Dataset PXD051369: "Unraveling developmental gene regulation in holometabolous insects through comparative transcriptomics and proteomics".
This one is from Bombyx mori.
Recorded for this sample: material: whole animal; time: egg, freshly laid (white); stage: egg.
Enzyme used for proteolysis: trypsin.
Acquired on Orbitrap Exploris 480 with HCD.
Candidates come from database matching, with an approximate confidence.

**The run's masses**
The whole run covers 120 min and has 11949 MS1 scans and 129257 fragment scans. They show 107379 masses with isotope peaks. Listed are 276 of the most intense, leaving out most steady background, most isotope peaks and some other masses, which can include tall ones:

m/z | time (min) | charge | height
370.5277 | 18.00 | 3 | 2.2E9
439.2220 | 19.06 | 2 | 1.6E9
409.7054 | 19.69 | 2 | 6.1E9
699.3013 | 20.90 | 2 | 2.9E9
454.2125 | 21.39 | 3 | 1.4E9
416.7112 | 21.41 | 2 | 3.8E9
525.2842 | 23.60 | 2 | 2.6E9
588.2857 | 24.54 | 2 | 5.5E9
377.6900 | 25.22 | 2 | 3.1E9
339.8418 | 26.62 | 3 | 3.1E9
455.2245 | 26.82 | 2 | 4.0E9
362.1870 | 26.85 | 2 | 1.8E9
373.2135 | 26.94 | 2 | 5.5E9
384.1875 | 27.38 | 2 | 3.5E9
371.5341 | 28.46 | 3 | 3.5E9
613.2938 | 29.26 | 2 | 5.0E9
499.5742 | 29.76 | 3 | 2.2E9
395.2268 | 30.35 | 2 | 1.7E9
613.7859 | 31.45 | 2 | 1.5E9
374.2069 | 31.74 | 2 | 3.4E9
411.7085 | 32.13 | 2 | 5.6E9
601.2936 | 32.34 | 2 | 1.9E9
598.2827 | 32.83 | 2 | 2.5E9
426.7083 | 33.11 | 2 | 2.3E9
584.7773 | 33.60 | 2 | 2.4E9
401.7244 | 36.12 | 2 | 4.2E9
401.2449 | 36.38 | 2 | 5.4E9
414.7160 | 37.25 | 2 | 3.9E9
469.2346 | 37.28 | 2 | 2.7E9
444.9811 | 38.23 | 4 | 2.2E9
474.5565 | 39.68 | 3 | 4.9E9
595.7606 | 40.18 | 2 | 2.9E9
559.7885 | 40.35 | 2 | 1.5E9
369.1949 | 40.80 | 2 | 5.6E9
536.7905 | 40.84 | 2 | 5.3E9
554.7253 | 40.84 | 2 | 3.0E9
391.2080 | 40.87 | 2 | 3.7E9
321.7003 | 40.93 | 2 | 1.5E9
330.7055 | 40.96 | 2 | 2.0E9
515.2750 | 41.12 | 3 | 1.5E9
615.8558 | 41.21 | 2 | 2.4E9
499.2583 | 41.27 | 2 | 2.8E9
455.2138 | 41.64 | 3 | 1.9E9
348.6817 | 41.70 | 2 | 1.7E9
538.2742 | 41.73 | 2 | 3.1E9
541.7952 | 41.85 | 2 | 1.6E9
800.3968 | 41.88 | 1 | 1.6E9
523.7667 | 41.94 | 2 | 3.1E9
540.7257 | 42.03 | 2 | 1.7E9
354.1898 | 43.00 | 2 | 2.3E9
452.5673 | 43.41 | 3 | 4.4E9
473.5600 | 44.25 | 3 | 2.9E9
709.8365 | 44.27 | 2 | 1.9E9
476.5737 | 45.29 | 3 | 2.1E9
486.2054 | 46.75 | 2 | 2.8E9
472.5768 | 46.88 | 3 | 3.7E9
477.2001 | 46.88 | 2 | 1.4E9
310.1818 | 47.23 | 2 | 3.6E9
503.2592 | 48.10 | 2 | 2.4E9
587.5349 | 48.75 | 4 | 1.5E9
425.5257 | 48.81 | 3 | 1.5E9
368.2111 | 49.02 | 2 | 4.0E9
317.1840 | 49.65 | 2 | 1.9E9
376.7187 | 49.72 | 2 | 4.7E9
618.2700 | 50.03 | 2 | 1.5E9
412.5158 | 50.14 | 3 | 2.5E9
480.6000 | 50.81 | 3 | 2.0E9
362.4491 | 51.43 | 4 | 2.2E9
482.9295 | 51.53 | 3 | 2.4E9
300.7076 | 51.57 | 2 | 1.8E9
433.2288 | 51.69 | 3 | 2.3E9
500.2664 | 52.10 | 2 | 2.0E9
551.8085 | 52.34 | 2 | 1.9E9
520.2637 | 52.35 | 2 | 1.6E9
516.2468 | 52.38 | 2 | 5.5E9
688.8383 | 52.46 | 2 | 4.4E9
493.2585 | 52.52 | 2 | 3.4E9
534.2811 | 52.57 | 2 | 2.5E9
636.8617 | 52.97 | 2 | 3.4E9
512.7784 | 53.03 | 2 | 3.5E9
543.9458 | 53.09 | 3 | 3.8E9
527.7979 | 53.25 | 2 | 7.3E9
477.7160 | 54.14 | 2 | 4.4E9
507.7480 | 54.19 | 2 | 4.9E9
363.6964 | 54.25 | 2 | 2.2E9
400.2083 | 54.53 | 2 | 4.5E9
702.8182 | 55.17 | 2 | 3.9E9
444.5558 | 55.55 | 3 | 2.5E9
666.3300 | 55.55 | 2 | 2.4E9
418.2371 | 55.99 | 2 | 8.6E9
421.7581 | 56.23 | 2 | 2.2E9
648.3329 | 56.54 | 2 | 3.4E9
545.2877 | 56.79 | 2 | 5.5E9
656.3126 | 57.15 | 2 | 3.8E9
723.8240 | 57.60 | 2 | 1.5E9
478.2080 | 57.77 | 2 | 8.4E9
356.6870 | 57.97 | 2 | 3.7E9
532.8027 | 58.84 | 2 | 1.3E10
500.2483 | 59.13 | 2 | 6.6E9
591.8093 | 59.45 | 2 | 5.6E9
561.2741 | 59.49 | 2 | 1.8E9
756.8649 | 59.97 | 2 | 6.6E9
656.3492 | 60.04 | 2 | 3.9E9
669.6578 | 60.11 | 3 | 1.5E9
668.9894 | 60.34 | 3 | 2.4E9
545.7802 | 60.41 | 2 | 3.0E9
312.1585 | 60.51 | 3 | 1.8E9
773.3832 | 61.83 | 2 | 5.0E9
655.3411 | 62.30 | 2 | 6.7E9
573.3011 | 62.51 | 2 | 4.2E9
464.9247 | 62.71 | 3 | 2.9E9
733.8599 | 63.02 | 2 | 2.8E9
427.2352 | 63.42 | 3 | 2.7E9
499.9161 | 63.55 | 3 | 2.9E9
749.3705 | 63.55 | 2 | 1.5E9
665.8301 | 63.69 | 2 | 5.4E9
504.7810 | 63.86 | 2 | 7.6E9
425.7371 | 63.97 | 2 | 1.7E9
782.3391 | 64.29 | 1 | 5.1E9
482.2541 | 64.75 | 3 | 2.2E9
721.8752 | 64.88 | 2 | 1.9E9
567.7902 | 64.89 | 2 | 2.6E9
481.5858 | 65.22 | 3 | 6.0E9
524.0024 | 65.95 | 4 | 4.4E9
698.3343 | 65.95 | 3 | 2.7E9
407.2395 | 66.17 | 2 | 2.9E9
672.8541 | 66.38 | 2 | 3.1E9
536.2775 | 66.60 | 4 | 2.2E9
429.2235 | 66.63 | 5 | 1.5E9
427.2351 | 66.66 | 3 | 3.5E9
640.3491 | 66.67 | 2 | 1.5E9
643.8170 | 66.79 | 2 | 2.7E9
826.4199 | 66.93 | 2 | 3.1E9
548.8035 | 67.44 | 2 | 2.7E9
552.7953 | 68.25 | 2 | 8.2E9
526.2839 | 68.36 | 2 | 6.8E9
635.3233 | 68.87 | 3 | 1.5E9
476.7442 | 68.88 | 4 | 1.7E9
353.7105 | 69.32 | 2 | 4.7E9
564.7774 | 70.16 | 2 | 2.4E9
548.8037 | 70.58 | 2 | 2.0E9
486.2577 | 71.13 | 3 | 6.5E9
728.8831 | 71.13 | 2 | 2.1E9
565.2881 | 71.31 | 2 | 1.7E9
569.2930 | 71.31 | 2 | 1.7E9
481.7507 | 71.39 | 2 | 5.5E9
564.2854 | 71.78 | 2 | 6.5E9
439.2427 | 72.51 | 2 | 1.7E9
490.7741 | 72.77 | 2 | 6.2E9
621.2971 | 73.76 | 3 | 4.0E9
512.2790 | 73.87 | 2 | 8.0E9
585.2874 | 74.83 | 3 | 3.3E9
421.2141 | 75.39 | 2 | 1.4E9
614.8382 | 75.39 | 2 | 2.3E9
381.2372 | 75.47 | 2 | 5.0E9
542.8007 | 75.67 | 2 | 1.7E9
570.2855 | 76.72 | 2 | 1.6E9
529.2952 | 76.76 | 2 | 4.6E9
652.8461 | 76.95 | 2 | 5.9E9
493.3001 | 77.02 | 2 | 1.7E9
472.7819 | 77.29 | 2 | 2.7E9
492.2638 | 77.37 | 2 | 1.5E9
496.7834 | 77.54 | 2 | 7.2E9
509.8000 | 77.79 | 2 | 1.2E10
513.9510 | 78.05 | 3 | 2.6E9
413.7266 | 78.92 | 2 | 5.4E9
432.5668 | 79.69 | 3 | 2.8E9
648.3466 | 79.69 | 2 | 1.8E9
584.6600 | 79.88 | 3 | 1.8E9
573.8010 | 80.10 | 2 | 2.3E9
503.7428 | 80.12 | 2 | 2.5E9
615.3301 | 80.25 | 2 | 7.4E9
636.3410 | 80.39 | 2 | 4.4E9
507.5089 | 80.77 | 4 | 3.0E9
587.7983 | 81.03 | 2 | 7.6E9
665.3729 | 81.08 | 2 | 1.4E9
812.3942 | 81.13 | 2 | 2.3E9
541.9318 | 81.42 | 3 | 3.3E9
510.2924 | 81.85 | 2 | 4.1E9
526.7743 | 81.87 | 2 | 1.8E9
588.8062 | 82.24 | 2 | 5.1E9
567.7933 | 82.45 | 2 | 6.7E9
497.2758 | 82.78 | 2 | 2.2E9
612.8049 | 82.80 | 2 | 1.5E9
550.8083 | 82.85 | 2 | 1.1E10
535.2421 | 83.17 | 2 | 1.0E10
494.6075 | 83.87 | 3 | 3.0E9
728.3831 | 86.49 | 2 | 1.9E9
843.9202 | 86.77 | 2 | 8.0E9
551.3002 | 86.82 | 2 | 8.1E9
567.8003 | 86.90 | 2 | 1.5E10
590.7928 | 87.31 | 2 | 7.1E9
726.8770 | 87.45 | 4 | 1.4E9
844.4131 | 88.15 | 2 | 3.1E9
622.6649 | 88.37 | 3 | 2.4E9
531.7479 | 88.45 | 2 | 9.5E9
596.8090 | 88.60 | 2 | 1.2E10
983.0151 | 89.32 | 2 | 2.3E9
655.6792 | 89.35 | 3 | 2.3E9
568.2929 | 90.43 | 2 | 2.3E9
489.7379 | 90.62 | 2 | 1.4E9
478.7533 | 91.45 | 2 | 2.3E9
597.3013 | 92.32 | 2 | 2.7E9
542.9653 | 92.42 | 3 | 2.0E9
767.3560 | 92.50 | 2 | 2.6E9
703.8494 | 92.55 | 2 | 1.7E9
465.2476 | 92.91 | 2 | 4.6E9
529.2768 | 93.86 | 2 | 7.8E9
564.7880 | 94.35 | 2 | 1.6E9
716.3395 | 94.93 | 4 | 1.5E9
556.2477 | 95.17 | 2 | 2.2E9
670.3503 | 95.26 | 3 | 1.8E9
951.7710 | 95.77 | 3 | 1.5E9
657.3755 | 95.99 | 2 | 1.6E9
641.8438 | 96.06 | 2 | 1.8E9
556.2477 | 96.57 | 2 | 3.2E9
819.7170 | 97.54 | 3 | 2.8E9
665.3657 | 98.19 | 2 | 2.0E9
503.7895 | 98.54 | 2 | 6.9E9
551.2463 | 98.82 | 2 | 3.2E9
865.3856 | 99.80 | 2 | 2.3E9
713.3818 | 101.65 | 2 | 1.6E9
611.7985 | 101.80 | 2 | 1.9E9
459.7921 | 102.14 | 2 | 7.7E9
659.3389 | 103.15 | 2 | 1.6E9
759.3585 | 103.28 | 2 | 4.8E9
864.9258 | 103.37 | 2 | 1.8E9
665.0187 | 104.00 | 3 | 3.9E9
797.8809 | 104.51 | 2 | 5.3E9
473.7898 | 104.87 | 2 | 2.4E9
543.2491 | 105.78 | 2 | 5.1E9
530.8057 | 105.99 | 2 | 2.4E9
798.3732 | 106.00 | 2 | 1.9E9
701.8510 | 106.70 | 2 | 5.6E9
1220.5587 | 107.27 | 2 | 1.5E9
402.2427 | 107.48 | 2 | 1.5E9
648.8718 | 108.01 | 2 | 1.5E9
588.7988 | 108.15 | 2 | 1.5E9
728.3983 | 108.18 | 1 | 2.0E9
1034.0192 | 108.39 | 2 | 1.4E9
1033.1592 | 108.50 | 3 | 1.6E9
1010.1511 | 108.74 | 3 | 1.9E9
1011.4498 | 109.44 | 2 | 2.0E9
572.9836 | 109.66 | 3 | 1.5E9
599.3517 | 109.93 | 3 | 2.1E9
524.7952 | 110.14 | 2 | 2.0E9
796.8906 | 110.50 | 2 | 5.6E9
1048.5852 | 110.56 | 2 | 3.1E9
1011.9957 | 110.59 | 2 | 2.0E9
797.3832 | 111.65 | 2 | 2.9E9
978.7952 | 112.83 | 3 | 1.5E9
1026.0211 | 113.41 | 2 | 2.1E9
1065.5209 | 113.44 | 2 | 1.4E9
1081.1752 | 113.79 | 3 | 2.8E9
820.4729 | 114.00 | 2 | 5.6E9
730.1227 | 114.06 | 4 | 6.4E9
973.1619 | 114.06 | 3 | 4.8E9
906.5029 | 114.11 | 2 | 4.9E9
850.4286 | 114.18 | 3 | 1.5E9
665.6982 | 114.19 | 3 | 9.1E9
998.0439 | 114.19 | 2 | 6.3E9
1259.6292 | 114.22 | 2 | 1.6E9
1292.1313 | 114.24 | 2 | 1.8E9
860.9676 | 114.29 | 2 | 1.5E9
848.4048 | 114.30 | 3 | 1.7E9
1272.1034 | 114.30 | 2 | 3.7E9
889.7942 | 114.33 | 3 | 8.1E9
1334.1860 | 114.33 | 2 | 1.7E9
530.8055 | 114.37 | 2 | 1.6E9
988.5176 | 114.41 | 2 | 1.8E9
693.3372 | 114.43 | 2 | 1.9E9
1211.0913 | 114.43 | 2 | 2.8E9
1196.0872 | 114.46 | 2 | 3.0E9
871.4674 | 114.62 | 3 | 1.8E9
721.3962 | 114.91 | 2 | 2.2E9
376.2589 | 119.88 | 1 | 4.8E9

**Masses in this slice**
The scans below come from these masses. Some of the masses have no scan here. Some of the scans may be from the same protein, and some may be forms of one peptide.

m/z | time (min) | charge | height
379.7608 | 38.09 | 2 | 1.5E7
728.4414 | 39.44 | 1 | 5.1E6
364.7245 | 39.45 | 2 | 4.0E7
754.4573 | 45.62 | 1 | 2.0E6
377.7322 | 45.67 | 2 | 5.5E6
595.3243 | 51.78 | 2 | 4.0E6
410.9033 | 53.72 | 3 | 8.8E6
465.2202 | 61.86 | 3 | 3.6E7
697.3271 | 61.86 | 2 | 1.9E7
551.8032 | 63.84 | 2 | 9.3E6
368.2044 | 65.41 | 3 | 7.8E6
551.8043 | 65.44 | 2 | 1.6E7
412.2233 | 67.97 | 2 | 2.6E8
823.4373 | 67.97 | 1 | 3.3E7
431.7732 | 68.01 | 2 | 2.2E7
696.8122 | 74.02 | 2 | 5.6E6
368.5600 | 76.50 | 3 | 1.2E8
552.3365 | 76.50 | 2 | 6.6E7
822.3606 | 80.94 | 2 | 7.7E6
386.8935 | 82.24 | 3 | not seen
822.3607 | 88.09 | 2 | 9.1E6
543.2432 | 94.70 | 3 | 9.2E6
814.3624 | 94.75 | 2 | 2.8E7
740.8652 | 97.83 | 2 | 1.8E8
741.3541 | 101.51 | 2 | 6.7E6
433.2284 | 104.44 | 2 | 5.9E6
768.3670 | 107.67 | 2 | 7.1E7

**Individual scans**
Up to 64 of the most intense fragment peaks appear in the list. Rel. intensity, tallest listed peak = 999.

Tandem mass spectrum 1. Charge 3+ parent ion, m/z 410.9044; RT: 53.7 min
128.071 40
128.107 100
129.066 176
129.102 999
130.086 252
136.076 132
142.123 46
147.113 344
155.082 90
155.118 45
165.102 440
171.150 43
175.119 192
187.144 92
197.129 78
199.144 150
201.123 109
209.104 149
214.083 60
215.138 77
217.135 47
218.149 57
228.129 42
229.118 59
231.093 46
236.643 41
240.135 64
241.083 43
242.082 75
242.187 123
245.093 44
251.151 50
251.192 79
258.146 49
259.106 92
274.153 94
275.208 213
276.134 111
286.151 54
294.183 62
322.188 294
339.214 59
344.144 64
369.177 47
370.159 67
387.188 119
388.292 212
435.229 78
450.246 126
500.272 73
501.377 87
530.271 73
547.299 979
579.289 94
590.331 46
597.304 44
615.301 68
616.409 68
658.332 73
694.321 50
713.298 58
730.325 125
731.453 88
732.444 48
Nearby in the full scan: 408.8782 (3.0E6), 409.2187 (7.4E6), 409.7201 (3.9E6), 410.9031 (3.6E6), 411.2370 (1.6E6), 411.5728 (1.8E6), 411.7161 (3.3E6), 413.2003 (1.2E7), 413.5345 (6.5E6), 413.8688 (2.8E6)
Ions assigned: 129.10 = y1-H2O | 130.09 = y1-NH3 | 147.11 = y1 | 240.14 = b2-H2O | 251.19 = y4^2 | 258.15 = b2 | 275.21 = y2 | 344.14 = internal IDD | 369.18 = b3-H2O | 370.16 = b3-NH3 | 387.19 = b3 | 388.29 = y3 | 500.27 = b4 | 501.38 = y4 | 615.30 = b5 | 616.41 = y5 | 713.30 = b6-NH3 | 730.33 = b6
Interpretation: KEEIDDLLKK
P(correct): 0.99
Source protein: Translation elongation factor 2 (tef2, Q1HPK6)

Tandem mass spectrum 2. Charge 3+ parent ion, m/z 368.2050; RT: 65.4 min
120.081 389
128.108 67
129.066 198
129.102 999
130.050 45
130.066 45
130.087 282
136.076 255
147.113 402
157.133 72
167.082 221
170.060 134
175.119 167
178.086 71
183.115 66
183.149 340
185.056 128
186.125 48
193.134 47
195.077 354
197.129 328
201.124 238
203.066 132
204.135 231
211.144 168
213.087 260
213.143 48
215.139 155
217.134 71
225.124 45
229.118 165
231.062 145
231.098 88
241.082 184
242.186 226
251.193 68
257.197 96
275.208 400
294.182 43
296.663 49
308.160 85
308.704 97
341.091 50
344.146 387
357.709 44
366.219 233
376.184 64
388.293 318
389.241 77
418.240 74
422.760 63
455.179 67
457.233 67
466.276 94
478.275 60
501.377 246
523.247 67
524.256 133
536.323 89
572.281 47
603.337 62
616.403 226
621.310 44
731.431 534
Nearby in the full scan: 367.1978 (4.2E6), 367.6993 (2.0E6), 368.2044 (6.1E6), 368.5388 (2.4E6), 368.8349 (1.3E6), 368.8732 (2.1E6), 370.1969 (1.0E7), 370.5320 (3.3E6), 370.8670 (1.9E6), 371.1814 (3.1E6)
Relative to scan 1, this peptide measures about 128.10 Da lighter. Recurring here: that scan's y1, y2, y3, y4, y4^2 and y5.
Ions assigned: 129.10 = y1-H2O | 130.09 = y1-NH3 | 147.11 = y1 | 231.10 = a2 | 241.08 = b2-H2O | 251.19 = y4^2 | 257.20 = y2-H2O | 275.21 = y2 | 308.70 = y5^2 | 344.15 = internal IDD | 357.71 = y6-NH3^2 | 366.22 = y6^2 | 388.29 = y3 | 422.76 = y7^2 | 457.23 = internal IDDL | 478.28 = y8-H2O^2 | 501.38 = y4 | 616.40 = y5 | 731.43 = y6
Interpretation: EEIDDLLKK
P(correct): 0.99
Source protein: Translation elongation factor 2 (tef2, Q1HPK6)

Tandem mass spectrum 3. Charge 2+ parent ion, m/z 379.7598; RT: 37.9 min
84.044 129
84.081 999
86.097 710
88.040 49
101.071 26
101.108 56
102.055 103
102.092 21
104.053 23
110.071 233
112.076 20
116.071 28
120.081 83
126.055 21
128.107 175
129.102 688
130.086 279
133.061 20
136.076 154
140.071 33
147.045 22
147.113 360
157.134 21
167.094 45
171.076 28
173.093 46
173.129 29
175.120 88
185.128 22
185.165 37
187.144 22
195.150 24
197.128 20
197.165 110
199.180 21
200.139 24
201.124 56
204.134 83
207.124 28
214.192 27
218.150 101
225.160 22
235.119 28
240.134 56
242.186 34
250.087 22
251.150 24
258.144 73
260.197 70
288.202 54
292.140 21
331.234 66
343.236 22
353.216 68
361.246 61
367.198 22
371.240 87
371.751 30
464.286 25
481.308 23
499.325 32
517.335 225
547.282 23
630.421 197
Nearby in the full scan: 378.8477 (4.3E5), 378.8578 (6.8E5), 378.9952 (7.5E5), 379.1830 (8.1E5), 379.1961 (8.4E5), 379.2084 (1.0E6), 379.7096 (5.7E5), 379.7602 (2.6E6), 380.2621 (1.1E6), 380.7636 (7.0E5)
Ions assigned: 84.08 = immonium K-NH3 | 86.10 = immonium L/I | 101.11 = a1 | 129.10 = y1-H2O | 130.09 = y1-NH3 | 147.11 = y1 | 214.19 = a2 | 225.16 = b2-NH3 | 240.13 = internal GVT-H2O | 242.19 = b2 | 258.14 = internal GVT | 260.20 = y2 | 343.24 = y3-H2O | 361.25 = y3 | 499.33 = b5 | 517.34 = y5 | 630.42 = y6
Interpretation: KIGVTIK
P(correct): 0.99
Source protein: Translation elongation factor 2 (tef2, Q1HPK6)

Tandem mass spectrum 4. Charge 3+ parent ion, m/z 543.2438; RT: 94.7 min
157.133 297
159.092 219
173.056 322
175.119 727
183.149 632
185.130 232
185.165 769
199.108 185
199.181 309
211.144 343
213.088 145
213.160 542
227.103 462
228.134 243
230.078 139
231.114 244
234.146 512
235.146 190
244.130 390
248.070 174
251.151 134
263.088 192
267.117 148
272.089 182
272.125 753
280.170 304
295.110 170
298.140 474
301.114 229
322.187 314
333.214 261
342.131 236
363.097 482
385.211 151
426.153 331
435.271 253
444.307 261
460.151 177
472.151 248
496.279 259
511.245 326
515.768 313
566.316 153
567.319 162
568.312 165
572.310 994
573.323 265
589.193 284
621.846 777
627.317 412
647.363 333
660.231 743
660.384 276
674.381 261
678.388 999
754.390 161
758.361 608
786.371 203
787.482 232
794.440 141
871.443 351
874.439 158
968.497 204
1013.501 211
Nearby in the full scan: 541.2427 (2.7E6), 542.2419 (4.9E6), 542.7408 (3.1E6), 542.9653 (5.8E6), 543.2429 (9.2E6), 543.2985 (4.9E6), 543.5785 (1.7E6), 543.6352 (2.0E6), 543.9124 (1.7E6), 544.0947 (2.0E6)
Ions assigned: 234.15 = y2 | 248.07 = b2 | 298.14 = internal PEA | 333.21 = y3 | 342.13 = internal DPE | 363.10 = b3 | 426.15 = internal MMY | 460.15 = b4 | 496.28 = y4 | 589.19 = b5 | 627.32 = y5 | 660.23 = b6 | 758.36 = y6 | 871.44 = y7 | 968.50 = y8
Interpretation: SC(cam)DPEAPLMMYVSK
P(correct): 0.99
Source protein: Translation elongation factor 2 (tef2, Q1HPK6)

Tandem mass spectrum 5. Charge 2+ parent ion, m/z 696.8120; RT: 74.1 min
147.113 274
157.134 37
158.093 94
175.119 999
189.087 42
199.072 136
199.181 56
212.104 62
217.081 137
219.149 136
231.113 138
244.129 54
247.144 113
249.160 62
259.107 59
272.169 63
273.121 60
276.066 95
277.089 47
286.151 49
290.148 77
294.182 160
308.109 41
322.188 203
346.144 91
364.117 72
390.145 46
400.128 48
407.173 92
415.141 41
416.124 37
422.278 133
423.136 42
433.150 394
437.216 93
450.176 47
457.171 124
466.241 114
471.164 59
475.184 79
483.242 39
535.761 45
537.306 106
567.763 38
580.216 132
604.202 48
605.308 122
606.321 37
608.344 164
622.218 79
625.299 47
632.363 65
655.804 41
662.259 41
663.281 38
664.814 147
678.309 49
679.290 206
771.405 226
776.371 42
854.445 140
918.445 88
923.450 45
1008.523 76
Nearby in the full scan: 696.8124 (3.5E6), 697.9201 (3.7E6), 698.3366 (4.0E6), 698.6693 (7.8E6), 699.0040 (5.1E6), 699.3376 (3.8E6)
Ions assigned: 147.11 = y1 | 231.11 = a2 | 259.11 = b2 | 294.18 = y2 | 346.14 = b3 | 364.12 = internal SEM(ox) | 422.28 = y3 | 457.17 = b4-H2O | 475.18 = b4 | 535.76 = y9-CH4SO^2 | 537.31 = y4 | 567.76 = y9^2 | 604.20 = b5-H2O | 608.34 = y5 | 622.22 = b5 | 664.81 = prec-CH4SO^2 | 771.41 = y6 | 854.45 = y7-CH4SO | 918.45 = y7
Interpretation: (pyro)-QFSEM(ox)YADKFK
P(correct): 0.99
Source protein: Translation elongation factor 2 (tef2, Q1HPK6)

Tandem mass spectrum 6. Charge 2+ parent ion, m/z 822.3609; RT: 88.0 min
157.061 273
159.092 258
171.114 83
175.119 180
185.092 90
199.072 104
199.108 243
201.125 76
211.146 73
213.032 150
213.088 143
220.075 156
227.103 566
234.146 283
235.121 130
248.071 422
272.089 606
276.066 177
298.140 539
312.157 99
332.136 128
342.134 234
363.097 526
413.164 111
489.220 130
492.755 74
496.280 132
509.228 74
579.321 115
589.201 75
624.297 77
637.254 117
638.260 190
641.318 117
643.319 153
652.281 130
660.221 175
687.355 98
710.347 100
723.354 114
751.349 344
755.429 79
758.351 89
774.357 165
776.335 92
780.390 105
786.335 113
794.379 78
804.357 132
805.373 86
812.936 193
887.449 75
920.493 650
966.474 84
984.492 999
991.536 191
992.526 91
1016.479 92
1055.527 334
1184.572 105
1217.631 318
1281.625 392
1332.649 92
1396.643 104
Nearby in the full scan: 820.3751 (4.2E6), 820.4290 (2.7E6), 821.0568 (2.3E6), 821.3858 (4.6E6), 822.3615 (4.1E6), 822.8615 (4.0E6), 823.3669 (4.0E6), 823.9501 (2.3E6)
Compared with scan 4, the neutral mass is about 16.00 Da heavier. Recurring here: that scan's b2, b3, b5, b6, y2 and y4. Shifted by that mass: that scan's y5 to 643.32, y6 to 774.36, y7 to 887.45, y8 to 984.49.
Ions assigned: 220.08 = a2 | 234.15 = y2 | 248.07 = b2 | 298.14 = internal PEA | 342.13 = internal DPE | 363.10 = b3 | 489.22 = internal PLMM(ox) | 492.76 = y8^2 | 496.28 = y4 | 589.20 = b5 | 641.32 = y11^2 | 643.32 = y5 | 652.28 = internal PLMM(ox)Y | 660.22 = b6 | 751.35 = internal PLMM(ox)YV | 774.36 = y6 | 887.45 = y7 | 920.49 = y8-CH4SO | 966.47 = y8-H2O | 984.49 = y8 | 991.54 = y9-CH4SO | 1055.53 = y9 | 1184.57 = y10 | 1217.63 = y11-CH4SO | 1281.63 = y11 | 1332.65 = y12-CH4SO | 1396.64 = y12
Interpretation: SC(cam)DPEAPLMM(ox)YVSK
P(correct): 0.95
Source protein: Translation elongation factor 2 (tef2, Q1HPK6)

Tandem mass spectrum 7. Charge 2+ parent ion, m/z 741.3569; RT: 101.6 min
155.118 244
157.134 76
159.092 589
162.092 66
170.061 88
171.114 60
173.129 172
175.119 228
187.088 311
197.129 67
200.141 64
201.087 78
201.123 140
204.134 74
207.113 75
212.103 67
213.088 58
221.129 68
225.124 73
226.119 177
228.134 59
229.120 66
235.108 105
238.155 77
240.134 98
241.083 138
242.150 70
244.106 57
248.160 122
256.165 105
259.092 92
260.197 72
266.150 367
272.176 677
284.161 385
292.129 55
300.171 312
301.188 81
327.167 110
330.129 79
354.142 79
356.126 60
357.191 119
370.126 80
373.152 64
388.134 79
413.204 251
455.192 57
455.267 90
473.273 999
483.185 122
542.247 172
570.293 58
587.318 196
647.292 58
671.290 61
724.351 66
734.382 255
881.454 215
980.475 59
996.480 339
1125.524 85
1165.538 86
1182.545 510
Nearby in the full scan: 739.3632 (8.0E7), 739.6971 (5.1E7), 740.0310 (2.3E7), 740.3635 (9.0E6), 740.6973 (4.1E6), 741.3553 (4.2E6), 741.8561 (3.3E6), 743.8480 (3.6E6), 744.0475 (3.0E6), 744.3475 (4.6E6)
Ions assigned: 159.09 = immonium W | 212.10 = internal NP | 226.12 = internal PQ | 244.11 = internal WG | 248.16 = y2 | 272.18 = a2 | 300.17 = b2 | 327.17 = internal PQT | 357.19 = b3 | 373.15 = internal WGE | 455.27 = y4-H2O | 473.27 = y4 | 570.29 = y5-NH3 | 587.32 = y5 | 734.38 = y6 | 881.45 = y7 | 996.48 = y8 | 1125.52 = y9 | 1182.55 = y10
Interpretation: LWGEN(deam)FFNPQTK
P(correct): 0.99
Source protein: Translation elongation factor 2 (tef2, Q1HPK6)

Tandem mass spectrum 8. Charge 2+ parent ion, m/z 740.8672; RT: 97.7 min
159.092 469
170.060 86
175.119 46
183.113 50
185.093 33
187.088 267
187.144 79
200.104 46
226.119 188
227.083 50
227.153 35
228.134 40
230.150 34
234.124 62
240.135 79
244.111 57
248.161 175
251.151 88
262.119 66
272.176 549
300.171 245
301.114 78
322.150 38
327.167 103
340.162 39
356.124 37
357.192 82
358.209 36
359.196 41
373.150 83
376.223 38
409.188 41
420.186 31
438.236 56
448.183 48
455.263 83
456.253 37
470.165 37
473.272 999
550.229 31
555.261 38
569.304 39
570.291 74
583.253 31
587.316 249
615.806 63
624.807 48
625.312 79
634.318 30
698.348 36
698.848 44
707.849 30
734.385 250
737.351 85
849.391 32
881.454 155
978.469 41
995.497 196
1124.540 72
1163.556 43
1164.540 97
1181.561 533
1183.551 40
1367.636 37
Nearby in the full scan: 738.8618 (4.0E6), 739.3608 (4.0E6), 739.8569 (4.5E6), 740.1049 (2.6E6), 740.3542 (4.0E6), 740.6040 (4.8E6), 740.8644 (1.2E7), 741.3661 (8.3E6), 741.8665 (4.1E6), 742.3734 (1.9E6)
Compared with scan 7, the neutral mass is about 0.98 Da lighter. Shared peaks include scan 7's b2, b3, y2, y4, y5, y6 and y7. Moved by the same mass: that scan's y8 to 995.50, y9 to 1124.54, y10 to 1181.56.
Ions assigned: 159.09 = immonium W | 226.12 = internal PQ | 230.15 = y2-H2O | 234.12 = internal NF-CO | 248.16 = y2 | 262.12 = internal NF | 272.18 = a2 | 300.17 = b2 | 301.11 = internal GEN | 327.17 = internal PQT | 340.16 = internal NPQ | 357.19 = b3 | 358.21 = y3-H2O | 359.20 = y3-NH3 | 373.15 = internal WGE | 376.22 = y3 | 409.19 = internal NFF | 448.18 = internal GENF | 455.26 = y4-H2O | 473.27 = y4 | 569.30 = y5-H2O | 570.29 = y5-NH3 | 583.25 = b5-NH3 | 587.32 = y5 | 734.39 = y6 | 881.45 = y7 | 978.47 = y8-NH3 | 995.50 = y8 | 1124.54 = y9 | 1163.56 = y10-H2O | 1164.54 = y10-NH3 | 1181.56 = y10 | 1367.64 = y11
Interpretation: LWGENFFNPQTK
P(correct): 0.99
Source protein: Translation elongation factor 2 (tef2, Q1HPK6)

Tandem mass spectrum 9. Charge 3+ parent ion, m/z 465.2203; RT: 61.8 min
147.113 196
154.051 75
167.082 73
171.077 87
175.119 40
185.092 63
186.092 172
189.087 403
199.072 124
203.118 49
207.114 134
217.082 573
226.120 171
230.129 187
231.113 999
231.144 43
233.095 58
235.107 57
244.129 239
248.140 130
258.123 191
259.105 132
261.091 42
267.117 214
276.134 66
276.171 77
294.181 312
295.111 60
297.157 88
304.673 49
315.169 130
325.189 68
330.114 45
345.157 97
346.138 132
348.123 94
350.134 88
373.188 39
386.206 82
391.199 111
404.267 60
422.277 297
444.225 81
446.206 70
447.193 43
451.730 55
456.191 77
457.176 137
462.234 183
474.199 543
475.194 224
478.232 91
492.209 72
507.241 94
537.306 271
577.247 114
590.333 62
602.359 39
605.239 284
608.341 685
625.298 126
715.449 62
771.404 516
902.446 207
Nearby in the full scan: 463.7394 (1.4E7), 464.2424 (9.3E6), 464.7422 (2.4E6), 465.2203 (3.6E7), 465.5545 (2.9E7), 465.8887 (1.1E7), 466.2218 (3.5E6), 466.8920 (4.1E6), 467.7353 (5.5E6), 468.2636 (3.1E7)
Against scan 5, the neutral mass is about 1.03 Da heavier. Shared peaks include that scan's y1, y2, y3, y4, y5 and y6.
Ions assigned: 147.11 = y1 | 189.09 = internal SE-CO | 199.07 = internal SE-H2O | 207.11 = internal FS-CO | 217.08 = internal SE | 233.10 = internal EM-CO | 235.11 = internal FS | 244.13 = internal DK | 248.14 = a2 | 258.12 = b2-H2O | 259.11 = b2-NH3 | 261.09 = internal EM | 267.12 = internal MY-CO | 276.13 = b2 | 276.17 = y2-H2O | 294.18 = y2 | 295.11 = internal MY | 304.67 = y5^2 | 315.17 = internal ADK | 330.11 = internal SEM-H2O | 345.16 = b3-H2O | 346.14 = b3-NH3 | 348.12 = internal SEM | 350.13 = internal YAD | 386.21 = y6^2 | 391.20 = internal DKF | 404.27 = y3-H2O | 422.28 = y3 | 451.73 = y7^2 | 462.23 = internal ADKF | 474.20 = b4-H2O | 478.23 = internal YADK | 492.21 = b4 | 507.24 = y8-H2O^2 | 537.31 = y4 | 590.33 = y5-H2O | 605.24 = b5-H2O | 608.34 = y5 | 771.40 = y6 | 902.45 = y7
Interpretation: QFSEMYADKFK
P(correct): 0.99
Source protein: Translation elongation factor 2 (tef2, Q1HPK6)

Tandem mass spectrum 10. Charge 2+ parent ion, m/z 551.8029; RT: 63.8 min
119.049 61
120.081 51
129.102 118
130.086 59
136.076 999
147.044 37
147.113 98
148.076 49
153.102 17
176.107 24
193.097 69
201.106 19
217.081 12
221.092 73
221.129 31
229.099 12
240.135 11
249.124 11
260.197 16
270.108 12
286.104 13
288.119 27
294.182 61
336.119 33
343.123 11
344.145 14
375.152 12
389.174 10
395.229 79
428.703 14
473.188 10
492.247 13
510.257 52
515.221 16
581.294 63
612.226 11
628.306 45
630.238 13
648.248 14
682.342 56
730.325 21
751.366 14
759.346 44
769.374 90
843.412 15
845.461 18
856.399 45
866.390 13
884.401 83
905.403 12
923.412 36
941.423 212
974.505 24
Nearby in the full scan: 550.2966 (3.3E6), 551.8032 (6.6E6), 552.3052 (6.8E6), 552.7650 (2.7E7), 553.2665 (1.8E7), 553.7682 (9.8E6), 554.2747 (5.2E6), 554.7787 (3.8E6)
Against scan 1, this peptide measures about 128.10 Da lighter. Recurring here: scan 1's b6 and y1. Moved by the same mass: scan 1's y3 to 260.20 (y2 here).
Ions assigned: 129.10 = y1-H2O | 130.09 = y1-NH3 | 147.11 = y1 | 240.14 = b2-H2O | 260.20 = y2 | 730.33 = b6 | 843.41 = b7 | 845.46 = y7 | 974.51 = y8
Interpretation: KEEIDDLLK
P(correct): 0.90
Source protein: Translation elongation factor 2 (tef2, Q1HPK6)

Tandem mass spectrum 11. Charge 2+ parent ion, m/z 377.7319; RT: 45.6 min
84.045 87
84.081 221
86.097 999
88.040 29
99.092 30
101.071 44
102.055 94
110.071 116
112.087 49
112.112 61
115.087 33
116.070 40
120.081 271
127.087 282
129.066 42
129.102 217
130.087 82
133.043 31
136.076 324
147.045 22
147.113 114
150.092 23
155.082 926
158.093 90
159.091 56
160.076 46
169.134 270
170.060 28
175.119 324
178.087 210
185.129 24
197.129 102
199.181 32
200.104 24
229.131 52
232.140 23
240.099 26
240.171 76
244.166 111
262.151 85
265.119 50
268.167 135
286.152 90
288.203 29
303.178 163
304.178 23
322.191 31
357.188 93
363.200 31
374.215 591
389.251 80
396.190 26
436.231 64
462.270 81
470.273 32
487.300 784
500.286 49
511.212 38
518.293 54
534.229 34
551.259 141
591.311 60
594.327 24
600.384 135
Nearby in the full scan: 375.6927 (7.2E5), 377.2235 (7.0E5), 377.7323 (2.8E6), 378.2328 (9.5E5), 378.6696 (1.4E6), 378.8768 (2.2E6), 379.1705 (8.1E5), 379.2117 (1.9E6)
Ions assigned: 86.10 = immonium L/I | 101.07 = internal AG-CO | 112.09 = immonium R-NH3 | 127.09 = a2 | 129.07 = internal AG | 155.08 = b2 | 158.09 = y1-NH3 | 175.12 = y1 | 185.13 = internal IA | 200.10 = internal AGA | 229.13 = y2-NH3 | 240.17 = a3 | 268.17 = b3 | 286.15 = y3-NH3 | 303.18 = y3 | 357.19 = y4-NH3 | 374.22 = y4 | 470.27 = y5-NH3 | 487.30 = y5 | 600.38 = y6
Interpretation: (+26)-AGIIAGAR
P(correct): 0.90
Source protein: Translation elongation factor 2 (tef2, Q1HPK6)

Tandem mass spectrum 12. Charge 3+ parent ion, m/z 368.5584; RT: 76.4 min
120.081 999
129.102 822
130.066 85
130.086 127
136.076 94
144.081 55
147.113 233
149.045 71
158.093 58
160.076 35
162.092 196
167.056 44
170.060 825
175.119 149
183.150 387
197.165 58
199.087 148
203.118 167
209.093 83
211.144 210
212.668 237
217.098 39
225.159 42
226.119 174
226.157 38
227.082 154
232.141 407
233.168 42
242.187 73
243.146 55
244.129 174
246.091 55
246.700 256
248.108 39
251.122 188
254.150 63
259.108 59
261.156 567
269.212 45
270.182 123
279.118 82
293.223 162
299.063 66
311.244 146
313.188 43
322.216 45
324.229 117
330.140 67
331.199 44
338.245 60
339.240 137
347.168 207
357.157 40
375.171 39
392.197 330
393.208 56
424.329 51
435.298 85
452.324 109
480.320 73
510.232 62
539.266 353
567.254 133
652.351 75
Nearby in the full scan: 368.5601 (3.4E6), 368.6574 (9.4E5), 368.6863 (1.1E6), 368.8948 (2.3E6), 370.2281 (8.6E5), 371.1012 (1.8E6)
Ions assigned: 120.08 = immonium F | 129.10 = y1-H2O | 130.09 = y1-NH3 | 147.11 = y1 | 225.16 = b2-NH3 | 242.19 = b2 | 243.15 = y2-H2O | 244.13 = y2-NH3 | 261.16 = y2 | 311.24 = a3 | 322.22 = b3-NH3 | 324.23 = internal PIL | 339.24 = b3 | 375.17 = y3-NH3 | 392.20 = y3 | 424.33 = a4 | 435.30 = b4-NH3 | 452.32 = b4 | 539.27 = y4 | 652.35 = y5
Interpretation: IKPILFMNK
P(correct): 0.99
Source protein: Translation elongation factor 2 (tef2, Q1HPK6)

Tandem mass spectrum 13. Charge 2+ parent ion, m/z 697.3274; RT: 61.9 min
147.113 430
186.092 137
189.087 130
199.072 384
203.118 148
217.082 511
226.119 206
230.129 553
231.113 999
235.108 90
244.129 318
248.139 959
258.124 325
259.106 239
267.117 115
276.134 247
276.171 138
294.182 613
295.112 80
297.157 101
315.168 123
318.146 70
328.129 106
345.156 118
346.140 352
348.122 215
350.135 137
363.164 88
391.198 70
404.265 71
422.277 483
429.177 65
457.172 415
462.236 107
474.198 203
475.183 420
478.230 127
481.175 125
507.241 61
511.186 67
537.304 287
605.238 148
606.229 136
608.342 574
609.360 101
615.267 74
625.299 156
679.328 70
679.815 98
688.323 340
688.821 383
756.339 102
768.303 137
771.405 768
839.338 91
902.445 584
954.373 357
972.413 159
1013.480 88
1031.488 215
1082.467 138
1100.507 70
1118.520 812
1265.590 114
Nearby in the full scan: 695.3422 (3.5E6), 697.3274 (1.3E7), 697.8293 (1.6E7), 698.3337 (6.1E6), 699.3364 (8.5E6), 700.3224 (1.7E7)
Same neutral mass as scan 9, in a different charge state and at about the same time. Shared peaks include scan 9's b2, y1, y2, y3, y4, y5, y6 and y7.
Ions assigned: 147.11 = y1 | 189.09 = internal SE-CO | 199.07 = internal SE-H2O | 217.08 = internal SE | 235.11 = internal FS | 244.13 = internal DK | 248.14 = a2 | 258.12 = b2-H2O | 259.11 = b2-NH3 | 267.12 = internal MY-CO | 276.13 = b2 | 276.17 = y2-H2O | 294.18 = y2 | 295.11 = internal MY | 315.17 = internal ADK | 345.16 = b3-H2O | 346.14 = b3-NH3 | 348.12 = internal SEM | 350.14 = internal YAD | 363.16 = b3 | 391.20 = internal DKF | 404.27 = y3-H2O | 422.28 = y3 | 462.24 = internal ADKF | 474.20 = b4-H2O | 475.18 = b4-NH3 | 478.23 = internal YADK | 481.18 = internal MYAD | 507.24 = y8-H2O^2 | 511.19 = internal SEMY | 537.30 = y4 | 605.24 = b5-H2O | 606.23 = b5-NH3 | 608.34 = y5 | 615.27 = b10-H2O^2 | 688.32 = prec-H2O^2 | 688.82 = prec-NH3^2 | 768.30 = b6-H2O | 771.41 = y6 | 839.34 = b7-H2O | 902.45 = y7 | 954.37 = b8-H2O | 1013.48 = y8-H2O | 1031.49 = y8 | 1082.47 = b9-H2O | 1100.51 = y9-H2O | 1118.52 = y9 | 1265.59 = y10
Interpretation: QFSEMYADKFK
P(correct): 0.99
Source protein: Translation elongation factor 2 (tef2, Q1HPK6)

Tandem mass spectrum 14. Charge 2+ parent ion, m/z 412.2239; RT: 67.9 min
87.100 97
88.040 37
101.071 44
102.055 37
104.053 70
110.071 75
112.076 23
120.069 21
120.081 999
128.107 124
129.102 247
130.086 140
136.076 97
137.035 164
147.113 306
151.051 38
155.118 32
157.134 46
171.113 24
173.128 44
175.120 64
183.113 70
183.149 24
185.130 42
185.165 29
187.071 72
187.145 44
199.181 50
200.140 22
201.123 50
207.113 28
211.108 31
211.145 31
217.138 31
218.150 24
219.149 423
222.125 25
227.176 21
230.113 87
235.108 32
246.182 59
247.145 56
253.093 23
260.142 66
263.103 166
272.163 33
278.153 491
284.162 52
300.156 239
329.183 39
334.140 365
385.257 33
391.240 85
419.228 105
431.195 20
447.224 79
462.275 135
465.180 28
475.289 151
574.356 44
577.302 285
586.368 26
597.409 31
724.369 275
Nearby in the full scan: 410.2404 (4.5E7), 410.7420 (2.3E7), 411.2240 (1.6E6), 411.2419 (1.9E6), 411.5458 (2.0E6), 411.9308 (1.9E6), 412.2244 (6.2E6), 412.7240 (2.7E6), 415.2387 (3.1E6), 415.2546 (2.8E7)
Ions assigned: 88.04 = immonium D | 104.05 = immonium M | 120.08 = immonium F | 129.10 = y1-H2O | 130.09 = y1-NH3 | 147.11 = y1 | 157.13 = internal AI-CO | 185.13 = internal AI | 187.07 = internal DA | 219.15 = a2 | 235.11 = internal FD-CO | 247.15 = b2 | 260.14 = y2-H2O | 263.10 = internal FD | 278.15 = y2 | 300.16 = internal DAI | 334.14 = internal FDA | 391.24 = y3 | 431.20 = internal DAIM | 447.22 = internal FDAI | 462.28 = y4 | 577.30 = y5 | 724.37 = y6
Interpretation: VFDAIMK
P(correct): 0.99
Source protein: Translation elongation factor 2 (tef2, Q1HPK6)

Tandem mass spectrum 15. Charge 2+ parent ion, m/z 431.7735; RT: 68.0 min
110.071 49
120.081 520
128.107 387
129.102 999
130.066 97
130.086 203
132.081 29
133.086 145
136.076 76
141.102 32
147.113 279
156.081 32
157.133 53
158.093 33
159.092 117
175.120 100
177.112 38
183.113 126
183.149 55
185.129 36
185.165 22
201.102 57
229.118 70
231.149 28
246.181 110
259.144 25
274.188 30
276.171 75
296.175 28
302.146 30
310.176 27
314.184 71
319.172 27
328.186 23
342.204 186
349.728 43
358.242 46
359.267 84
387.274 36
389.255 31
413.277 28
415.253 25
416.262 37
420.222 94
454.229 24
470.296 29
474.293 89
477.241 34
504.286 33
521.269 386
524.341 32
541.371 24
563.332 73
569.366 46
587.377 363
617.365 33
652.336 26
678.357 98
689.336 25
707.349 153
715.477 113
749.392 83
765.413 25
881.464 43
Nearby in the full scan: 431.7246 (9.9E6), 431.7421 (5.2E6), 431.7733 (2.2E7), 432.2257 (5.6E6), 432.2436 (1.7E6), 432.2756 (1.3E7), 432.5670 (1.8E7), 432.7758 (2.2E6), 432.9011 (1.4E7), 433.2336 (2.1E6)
Ions assigned: 120.08 = immonium F | 129.10 = y1-H2O | 130.09 = y1-NH3 | 147.11 = y1 | 246.18 = y2 | 259.14 = b2-NH3 | 276.17 = b2 | 328.19 = internal DLV | 342.20 = internal IDL | 349.73 = y6-NH3^2 | 358.24 = y6^2 | 359.27 = y3 | 389.26 = b3 | 470.30 = internal KIDL | 474.29 = y4 | 504.29 = b4 | 569.37 = y5-H2O | 587.38 = y5 | 617.37 = b5 | 715.48 = y6
Interpretation: FKIDLVK
P(correct): 0.95
Source protein: Translation elongation factor 2 (tef2, Q1HPK6)

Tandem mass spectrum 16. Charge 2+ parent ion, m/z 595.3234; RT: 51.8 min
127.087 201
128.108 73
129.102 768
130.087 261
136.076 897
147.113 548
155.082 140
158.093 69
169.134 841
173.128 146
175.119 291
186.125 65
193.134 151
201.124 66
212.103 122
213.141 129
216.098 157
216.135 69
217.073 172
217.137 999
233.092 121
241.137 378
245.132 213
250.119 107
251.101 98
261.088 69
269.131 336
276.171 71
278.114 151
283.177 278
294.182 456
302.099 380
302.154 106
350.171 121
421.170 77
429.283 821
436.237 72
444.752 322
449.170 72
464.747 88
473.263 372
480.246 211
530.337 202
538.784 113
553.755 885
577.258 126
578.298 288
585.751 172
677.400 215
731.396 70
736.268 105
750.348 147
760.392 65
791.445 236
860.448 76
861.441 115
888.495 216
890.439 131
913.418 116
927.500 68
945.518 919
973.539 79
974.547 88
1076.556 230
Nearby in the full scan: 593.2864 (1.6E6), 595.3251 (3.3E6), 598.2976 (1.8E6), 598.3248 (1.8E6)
Ions assigned: 129.10 = y1-H2O | 130.09 = y1-NH3 | 147.11 = y1 | 217.14 = a2 | 245.13 = b2 | 283.18 = internal PGK | 302.15 = b3 | 429.28 = y4 | 436.24 = y8-NH3^2 | 444.75 = y8^2 | 464.75 = y9-NH3^2 | 473.26 = y9^2 | 530.34 = y5 | 538.78 = y10^2 | 677.40 = y6 | 791.45 = y7 | 888.50 = y8 | 927.50 = y9-H2O | 945.52 = y9 | 1076.56 = y10
Interpretation: IMGPNFTPGKK
P(correct): 0.99
Source protein: Translation elongation factor 2 (tef2, Q1HPK6)

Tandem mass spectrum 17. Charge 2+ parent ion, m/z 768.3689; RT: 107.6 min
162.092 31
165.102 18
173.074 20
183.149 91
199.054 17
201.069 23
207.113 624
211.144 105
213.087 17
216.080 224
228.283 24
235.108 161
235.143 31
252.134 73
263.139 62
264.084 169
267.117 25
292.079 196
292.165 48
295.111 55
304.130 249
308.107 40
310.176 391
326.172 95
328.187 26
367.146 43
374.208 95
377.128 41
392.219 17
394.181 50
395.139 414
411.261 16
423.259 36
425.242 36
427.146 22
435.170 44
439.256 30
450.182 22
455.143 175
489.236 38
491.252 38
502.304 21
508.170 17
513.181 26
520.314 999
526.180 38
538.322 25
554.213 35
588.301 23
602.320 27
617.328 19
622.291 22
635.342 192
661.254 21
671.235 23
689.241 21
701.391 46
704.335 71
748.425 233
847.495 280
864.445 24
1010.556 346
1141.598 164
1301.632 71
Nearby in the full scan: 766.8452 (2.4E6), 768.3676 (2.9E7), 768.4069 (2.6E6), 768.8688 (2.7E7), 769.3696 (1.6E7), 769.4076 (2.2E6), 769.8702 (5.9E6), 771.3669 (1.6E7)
Ions assigned: 183.15 = internal PI-CO | 207.11 = a2 | 211.14 = internal PI | 213.09 = internal DP | 235.11 = b2 | 235.14 = internal YV-CO | 263.14 = internal YV | 264.08 = internal C(cam)M-CO | 267.12 = internal MY-CO | 292.08 = internal C(cam)M | 292.17 = y2-H2O | 295.11 = internal MY | 308.11 = internal FC(cam) | 310.18 = y2 | 326.17 = internal LDP | 328.19 = internal VLD | 367.15 = a3 | 374.21 = internal PIY | 377.13 = b3-H2O | 394.18 = internal MYV | 395.14 = b3 | 423.26 = y3 | 425.24 = internal VLDP | 439.26 = internal LDPI | 455.14 = internal C(cam)MY | 489.24 = internal DPIY | 491.25 = internal YVLD | 502.30 = y4-H2O | 508.17 = b4-H2O | 520.31 = y4 | 526.18 = b4 | 554.21 = internal C(cam)MYV | 617.33 = y5-H2O | 635.34 = y5 | 671.24 = b5-H2O | 689.24 = b5 | 748.43 = y6 | 847.50 = y7 | 1010.56 = y8 | 1141.60 = y9 | 1301.63 = y10
Interpretation: SFC(cam)MYVLDPIYK
P(correct): 0.99
Source protein: Translation elongation factor 2 (tef2, Q1HPK6)

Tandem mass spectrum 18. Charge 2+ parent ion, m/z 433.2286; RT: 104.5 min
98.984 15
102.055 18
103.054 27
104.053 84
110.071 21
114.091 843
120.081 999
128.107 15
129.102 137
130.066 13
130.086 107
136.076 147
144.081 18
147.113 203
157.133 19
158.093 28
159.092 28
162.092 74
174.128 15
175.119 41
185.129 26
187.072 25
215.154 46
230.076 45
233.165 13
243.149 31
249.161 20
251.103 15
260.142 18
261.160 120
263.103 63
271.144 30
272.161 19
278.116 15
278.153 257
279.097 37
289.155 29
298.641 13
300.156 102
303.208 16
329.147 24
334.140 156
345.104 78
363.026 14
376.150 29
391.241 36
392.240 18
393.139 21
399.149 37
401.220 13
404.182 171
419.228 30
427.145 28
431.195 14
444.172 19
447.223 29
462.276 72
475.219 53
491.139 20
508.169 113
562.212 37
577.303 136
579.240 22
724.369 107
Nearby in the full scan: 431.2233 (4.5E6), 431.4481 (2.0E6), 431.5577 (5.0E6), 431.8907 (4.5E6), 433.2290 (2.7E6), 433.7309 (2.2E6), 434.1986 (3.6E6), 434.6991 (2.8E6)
Compared with scan 14, the neutral mass is about 42.01 Da heavier. Shared peaks include that scan's y1, y2, y3, y4, y5 and y6. Shifted by that mass: scan 14's b2 to 289.16.
Ions assigned: 104.05 = immonium M | 114.09 = a1 | 120.08 = immonium F | 129.10 = y1-H2O | 130.09 = y1-NH3 | 147.11 = y1 | 157.13 = internal AI-CO | 185.13 = internal AI | 187.07 = internal DA | 260.14 = y2-H2O | 261.16 = a2 | 263.10 = internal FD | 271.14 = b2-H2O | 278.15 = y2 | 289.16 = b2 | 300.16 = internal DAI | 334.14 = internal FDA | 391.24 = y3 | 404.18 = b3 | 431.20 = internal DAIM | 447.22 = a4 | 462.28 = y4 | 475.22 = b4 | 577.30 = y5 | 724.37 = y6
Interpretation: (ac)-VFDAIMK
P(correct): 0.90
Source protein: Translation elongation factor 2 (tef2, Q1HPK6)

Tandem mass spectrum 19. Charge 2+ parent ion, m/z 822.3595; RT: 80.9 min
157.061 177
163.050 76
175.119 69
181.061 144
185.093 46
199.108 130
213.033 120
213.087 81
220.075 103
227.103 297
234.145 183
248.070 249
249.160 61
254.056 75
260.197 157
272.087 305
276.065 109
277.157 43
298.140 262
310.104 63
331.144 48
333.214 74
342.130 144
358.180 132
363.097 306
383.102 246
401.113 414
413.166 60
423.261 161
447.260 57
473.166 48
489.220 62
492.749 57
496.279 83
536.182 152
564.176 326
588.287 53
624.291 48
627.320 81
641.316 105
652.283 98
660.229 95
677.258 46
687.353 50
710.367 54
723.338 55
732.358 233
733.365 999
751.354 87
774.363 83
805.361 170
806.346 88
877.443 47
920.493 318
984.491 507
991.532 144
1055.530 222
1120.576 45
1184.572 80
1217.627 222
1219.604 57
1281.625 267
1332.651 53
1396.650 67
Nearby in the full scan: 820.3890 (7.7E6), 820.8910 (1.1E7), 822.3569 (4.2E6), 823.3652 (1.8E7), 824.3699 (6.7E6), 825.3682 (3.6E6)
The same precursor as scan 6, but 7 min earlier. A modification may sit on another residue here, which would move the fragments between the two sites. The peaks in common include that scan's y4, y8, y8^2, y9, y10, y11, y11^2 and y12.
Ions assigned: 220.08 = a2 | 234.15 = y2 | 248.07 = b2 | 298.14 = internal PEA | 333.21 = y3 | 342.13 = internal DPE | 358.18 = internal PLM(ox) | 363.10 = b3 | 413.17 = internal DPEA | 489.22 = internal PLM(ox)M | 492.75 = y8^2 | 496.28 = y4 | 627.32 = y5 | 641.32 = y11^2 | 652.28 = internal PLM(ox)MY | 660.23 = b6 | 751.35 = internal PLM(ox)MYV | 920.49 = y8-CH4SO | 984.49 = y8 | 991.53 = y9-CH4SO | 1055.53 = y9 | 1120.58 = y10-CH4SO | 1184.57 = y10 | 1217.63 = y11-CH4SO | 1281.63 = y11 | 1332.65 = y12-CH4SO | 1396.65 = y12
Interpretation: SC(cam)DPEAPLM(ox)MYVSK
P(correct): 0.95
Source protein: Translation elongation factor 2 (tef2, Q1HPK6)

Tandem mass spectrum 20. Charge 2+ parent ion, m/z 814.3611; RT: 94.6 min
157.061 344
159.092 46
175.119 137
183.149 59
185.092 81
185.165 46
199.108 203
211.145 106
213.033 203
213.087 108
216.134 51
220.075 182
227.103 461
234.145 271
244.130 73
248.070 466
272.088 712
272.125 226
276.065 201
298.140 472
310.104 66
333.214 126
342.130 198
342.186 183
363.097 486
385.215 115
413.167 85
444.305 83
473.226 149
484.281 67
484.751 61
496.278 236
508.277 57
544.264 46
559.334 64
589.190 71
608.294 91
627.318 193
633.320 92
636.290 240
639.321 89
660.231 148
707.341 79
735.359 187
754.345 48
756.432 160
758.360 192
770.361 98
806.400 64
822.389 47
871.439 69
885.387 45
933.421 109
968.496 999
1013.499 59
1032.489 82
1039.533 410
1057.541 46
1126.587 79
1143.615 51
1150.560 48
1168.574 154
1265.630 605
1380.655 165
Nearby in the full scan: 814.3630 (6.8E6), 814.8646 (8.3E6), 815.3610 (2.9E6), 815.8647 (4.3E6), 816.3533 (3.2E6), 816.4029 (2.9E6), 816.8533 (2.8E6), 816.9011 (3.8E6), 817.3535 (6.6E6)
Same neutral mass as scan 4, in a different charge state and at about the same time. Recurring here: scan 4's b6, y2, y3, y4, y5, y6, y7 and y8.
Ions assigned: 183.15 = internal PL-CO | 185.09 = internal DP-CO | 199.11 = internal PE-CO | 211.15 = internal PL | 213.09 = internal DP | 216.13 = y2-H2O | 220.08 = a2 | 227.10 = internal PE | 234.15 = y2 | 248.07 = b2 | 276.07 = internal C(cam)D | 298.14 = internal PEA | 333.21 = y3 | 342.13 = internal DPE | 342.19 = internal PLM | 363.10 = b3 | 413.17 = internal DPEA | 473.23 = internal PLMM | 484.75 = y8^2 | 496.28 = y4 | 508.28 = internal PEAPL | 589.19 = b5 | 627.32 = y5 | 633.32 = y11^2 | 636.29 = internal PLMMY | 639.32 = internal PEAPLM | 660.23 = b6 | 735.36 = internal PLMMYV | 758.36 = y6 | 871.44 = y7 | 968.50 = y8 | 1039.53 = y9 | 1150.56 = y10-H2O | 1168.57 = y10 | 1265.63 = y11 | 1380.66 = y12
Interpretation: SC(cam)DPEAPLMMYVSK
P(correct): 0.99
Source protein: Translation elongation factor 2 (tef2, Q1HPK6)

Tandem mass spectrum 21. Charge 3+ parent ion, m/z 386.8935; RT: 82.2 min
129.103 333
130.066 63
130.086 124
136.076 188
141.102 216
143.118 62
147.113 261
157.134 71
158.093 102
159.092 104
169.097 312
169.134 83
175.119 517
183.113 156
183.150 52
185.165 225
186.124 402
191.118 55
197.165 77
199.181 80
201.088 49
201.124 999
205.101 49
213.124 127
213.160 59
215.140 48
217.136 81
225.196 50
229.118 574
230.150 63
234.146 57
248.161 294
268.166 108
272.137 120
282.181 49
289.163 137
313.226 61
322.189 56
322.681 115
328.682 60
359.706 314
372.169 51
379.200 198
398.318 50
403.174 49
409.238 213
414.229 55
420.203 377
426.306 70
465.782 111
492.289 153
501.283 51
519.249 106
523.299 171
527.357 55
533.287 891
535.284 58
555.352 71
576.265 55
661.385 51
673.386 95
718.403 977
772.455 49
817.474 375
Ions assigned: 158.09 = y1-NH3 | 175.12 = y1 | 185.17 = internal LV-CO | 201.12 = a2 | 213.16 = internal LV | 229.12 = b2 | 272.14 = y2-NH3 | 289.16 = y2 | 359.71 = y5^2 | 403.17 = y3-NH3 | 409.24 = y6^2 | 420.20 = y3 | 465.78 = y7^2 | 523.30 = y8^2 | 533.29 = y4 | 718.40 = y5 | 817.47 = y6
Interpretation: IDLVK(cam)LMNR
P(correct): 0.90
Source protein: Translation elongation factor 2 (tef2, Q1HPK6)

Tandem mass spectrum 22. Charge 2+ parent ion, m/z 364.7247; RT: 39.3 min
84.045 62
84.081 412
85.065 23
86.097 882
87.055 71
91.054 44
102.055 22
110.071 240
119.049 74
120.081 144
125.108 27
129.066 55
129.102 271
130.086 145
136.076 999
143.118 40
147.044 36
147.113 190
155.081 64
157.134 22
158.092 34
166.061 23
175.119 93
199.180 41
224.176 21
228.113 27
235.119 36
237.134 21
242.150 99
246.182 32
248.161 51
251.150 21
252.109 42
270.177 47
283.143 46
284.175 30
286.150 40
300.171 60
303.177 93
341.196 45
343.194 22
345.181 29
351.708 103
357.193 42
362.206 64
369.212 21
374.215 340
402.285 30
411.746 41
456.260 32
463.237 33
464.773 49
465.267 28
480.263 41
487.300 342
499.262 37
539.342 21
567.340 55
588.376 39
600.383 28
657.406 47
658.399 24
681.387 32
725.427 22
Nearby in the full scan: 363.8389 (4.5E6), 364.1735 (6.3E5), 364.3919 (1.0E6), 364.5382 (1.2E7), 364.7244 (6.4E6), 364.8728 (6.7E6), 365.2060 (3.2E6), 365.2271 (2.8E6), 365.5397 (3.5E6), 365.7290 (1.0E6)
Compared with scan 11, this peptide measures about 26.01 Da lighter. The peaks in common include scan 11's y1, y3, y4, y5 and y6. Shifted by that mass: scan 11's b2 to 129.07, b3 to 242.15.
Ions assigned: 86.10 = immonium L/I | 129.07 = b2 | 158.09 = y1-NH3 | 175.12 = y1 | 242.15 = b3 | 286.15 = y3-NH3 | 303.18 = y3 | 374.22 = y4 | 487.30 = y5 | 600.38 = y6 | 657.41 = y7
Interpretation: AGIIAGAR
P(correct): 0.98
Source protein: Translation elongation factor 2 (tef2, Q1HPK6)

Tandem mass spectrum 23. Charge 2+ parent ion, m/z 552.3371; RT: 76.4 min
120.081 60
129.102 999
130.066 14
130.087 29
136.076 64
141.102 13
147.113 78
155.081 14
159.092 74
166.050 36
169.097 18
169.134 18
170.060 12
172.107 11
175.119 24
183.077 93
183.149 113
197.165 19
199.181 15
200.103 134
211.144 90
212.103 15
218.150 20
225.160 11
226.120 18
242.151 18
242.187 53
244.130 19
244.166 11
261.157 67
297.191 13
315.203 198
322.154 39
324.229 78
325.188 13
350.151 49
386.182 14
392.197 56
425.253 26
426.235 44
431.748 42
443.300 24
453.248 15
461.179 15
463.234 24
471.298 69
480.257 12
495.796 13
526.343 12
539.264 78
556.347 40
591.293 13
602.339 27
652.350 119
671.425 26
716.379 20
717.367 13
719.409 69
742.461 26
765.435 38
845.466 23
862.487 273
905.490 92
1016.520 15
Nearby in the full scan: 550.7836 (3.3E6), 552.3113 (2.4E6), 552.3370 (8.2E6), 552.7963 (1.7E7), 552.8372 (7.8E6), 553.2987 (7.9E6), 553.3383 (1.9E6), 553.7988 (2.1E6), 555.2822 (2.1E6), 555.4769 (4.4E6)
Same neutral mass as scan 12, at another charge and at about the same time. Shared peaks include scan 12's b2, y1, y2, y3, y4 and y5.
Ions assigned: 120.08 = immonium F | 129.10 = y1-H2O | 130.09 = y1-NH3 | 147.11 = y1 | 218.15 = b4-NH3^2 | 225.16 = b2-NH3 | 242.19 = b2 | 244.13 = y2-NH3 | 261.16 = y2 | 324.23 = internal PIL | 392.20 = y3 | 431.75 = y7^2 | 471.30 = internal PILF | 495.80 = y8^2 | 539.26 = y4 | 602.34 = internal PILFM | 652.35 = y5 | 716.38 = internal PILFMN | 765.44 = y6 | 845.47 = y7-NH3 | 862.49 = y7
Interpretation: IKPILFMNK
P(correct): 0.99
Source protein: Translation elongation factor 2 (tef2, Q1HPK6)
Probably mixed in: AQWYLQPAK [z=2] - 200.10 = b2 | 315.20 = y3 | 386.18 = b3 | 556.35 = y5 | 719.41 = y6 | 905.49 = y7

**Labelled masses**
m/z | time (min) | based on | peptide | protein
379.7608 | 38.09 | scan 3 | KIGVTIK | tef2
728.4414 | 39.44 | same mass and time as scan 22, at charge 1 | AGIIAGAR | tef2
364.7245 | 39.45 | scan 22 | AGIIAGAR | tef2
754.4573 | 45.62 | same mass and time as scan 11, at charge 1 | (+26)-AGIIAGAR | tef2
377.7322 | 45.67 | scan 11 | (+26)-AGIIAGAR | tef2
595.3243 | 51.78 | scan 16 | IMGPNFTPGKK | tef2
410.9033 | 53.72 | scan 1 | KEEIDDLLKK | tef2
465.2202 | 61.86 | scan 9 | QFSEMYADKFK | tef2
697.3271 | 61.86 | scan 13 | QFSEMYADKFK | tef2
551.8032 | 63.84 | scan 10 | KEEIDDLLK | tef2
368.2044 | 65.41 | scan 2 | EEIDDLLKK | tef2
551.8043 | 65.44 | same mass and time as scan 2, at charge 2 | EEIDDLLKK | tef2
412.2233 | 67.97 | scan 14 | VFDAIMK | tef2
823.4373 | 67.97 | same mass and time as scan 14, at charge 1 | VFDAIMK | tef2
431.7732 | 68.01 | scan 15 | FKIDLVK | tef2
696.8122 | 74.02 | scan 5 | (pyro)-QFSEM(ox)YADKFK | tef2
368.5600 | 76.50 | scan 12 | IKPILFMNK | tef2
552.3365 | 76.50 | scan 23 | IKPILFMNK | tef2
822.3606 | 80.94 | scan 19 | SC(cam)DPEAPLM(ox)MYVSK | tef2
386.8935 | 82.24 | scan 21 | IDLVK(cam)LMNR | tef2
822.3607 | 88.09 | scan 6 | SC(cam)DPEAPLMM(ox)YVSK | tef2
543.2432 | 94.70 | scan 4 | SC(cam)DPEAPLMMYVSK | tef2
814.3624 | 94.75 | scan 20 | SC(cam)DPEAPLMMYVSK | tef2
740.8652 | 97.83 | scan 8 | LWGENFFNPQTK | tef2
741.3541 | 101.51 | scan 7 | LWGEN(deam)FFNPQTK | tef2
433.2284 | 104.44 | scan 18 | (ac)-VFDAIMK | tef2
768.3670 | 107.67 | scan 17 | SFC(cam)MYVLDPIYK | tef2

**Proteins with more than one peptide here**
- Scans 1, 2, 3, 4, 5, 6, 7, 8, 9, 10, 11, 12, 13, 14, 15, 16, 17, 18, 19, 20, 21, 22 and 23: 14 peptides of Translation elongation factor 2 (tef2, Q1HPK6). These scans cover residues 43-50, 155-163, 230-261, 274-292, 295-310, 373-386 and 415-425 of its 844 residues.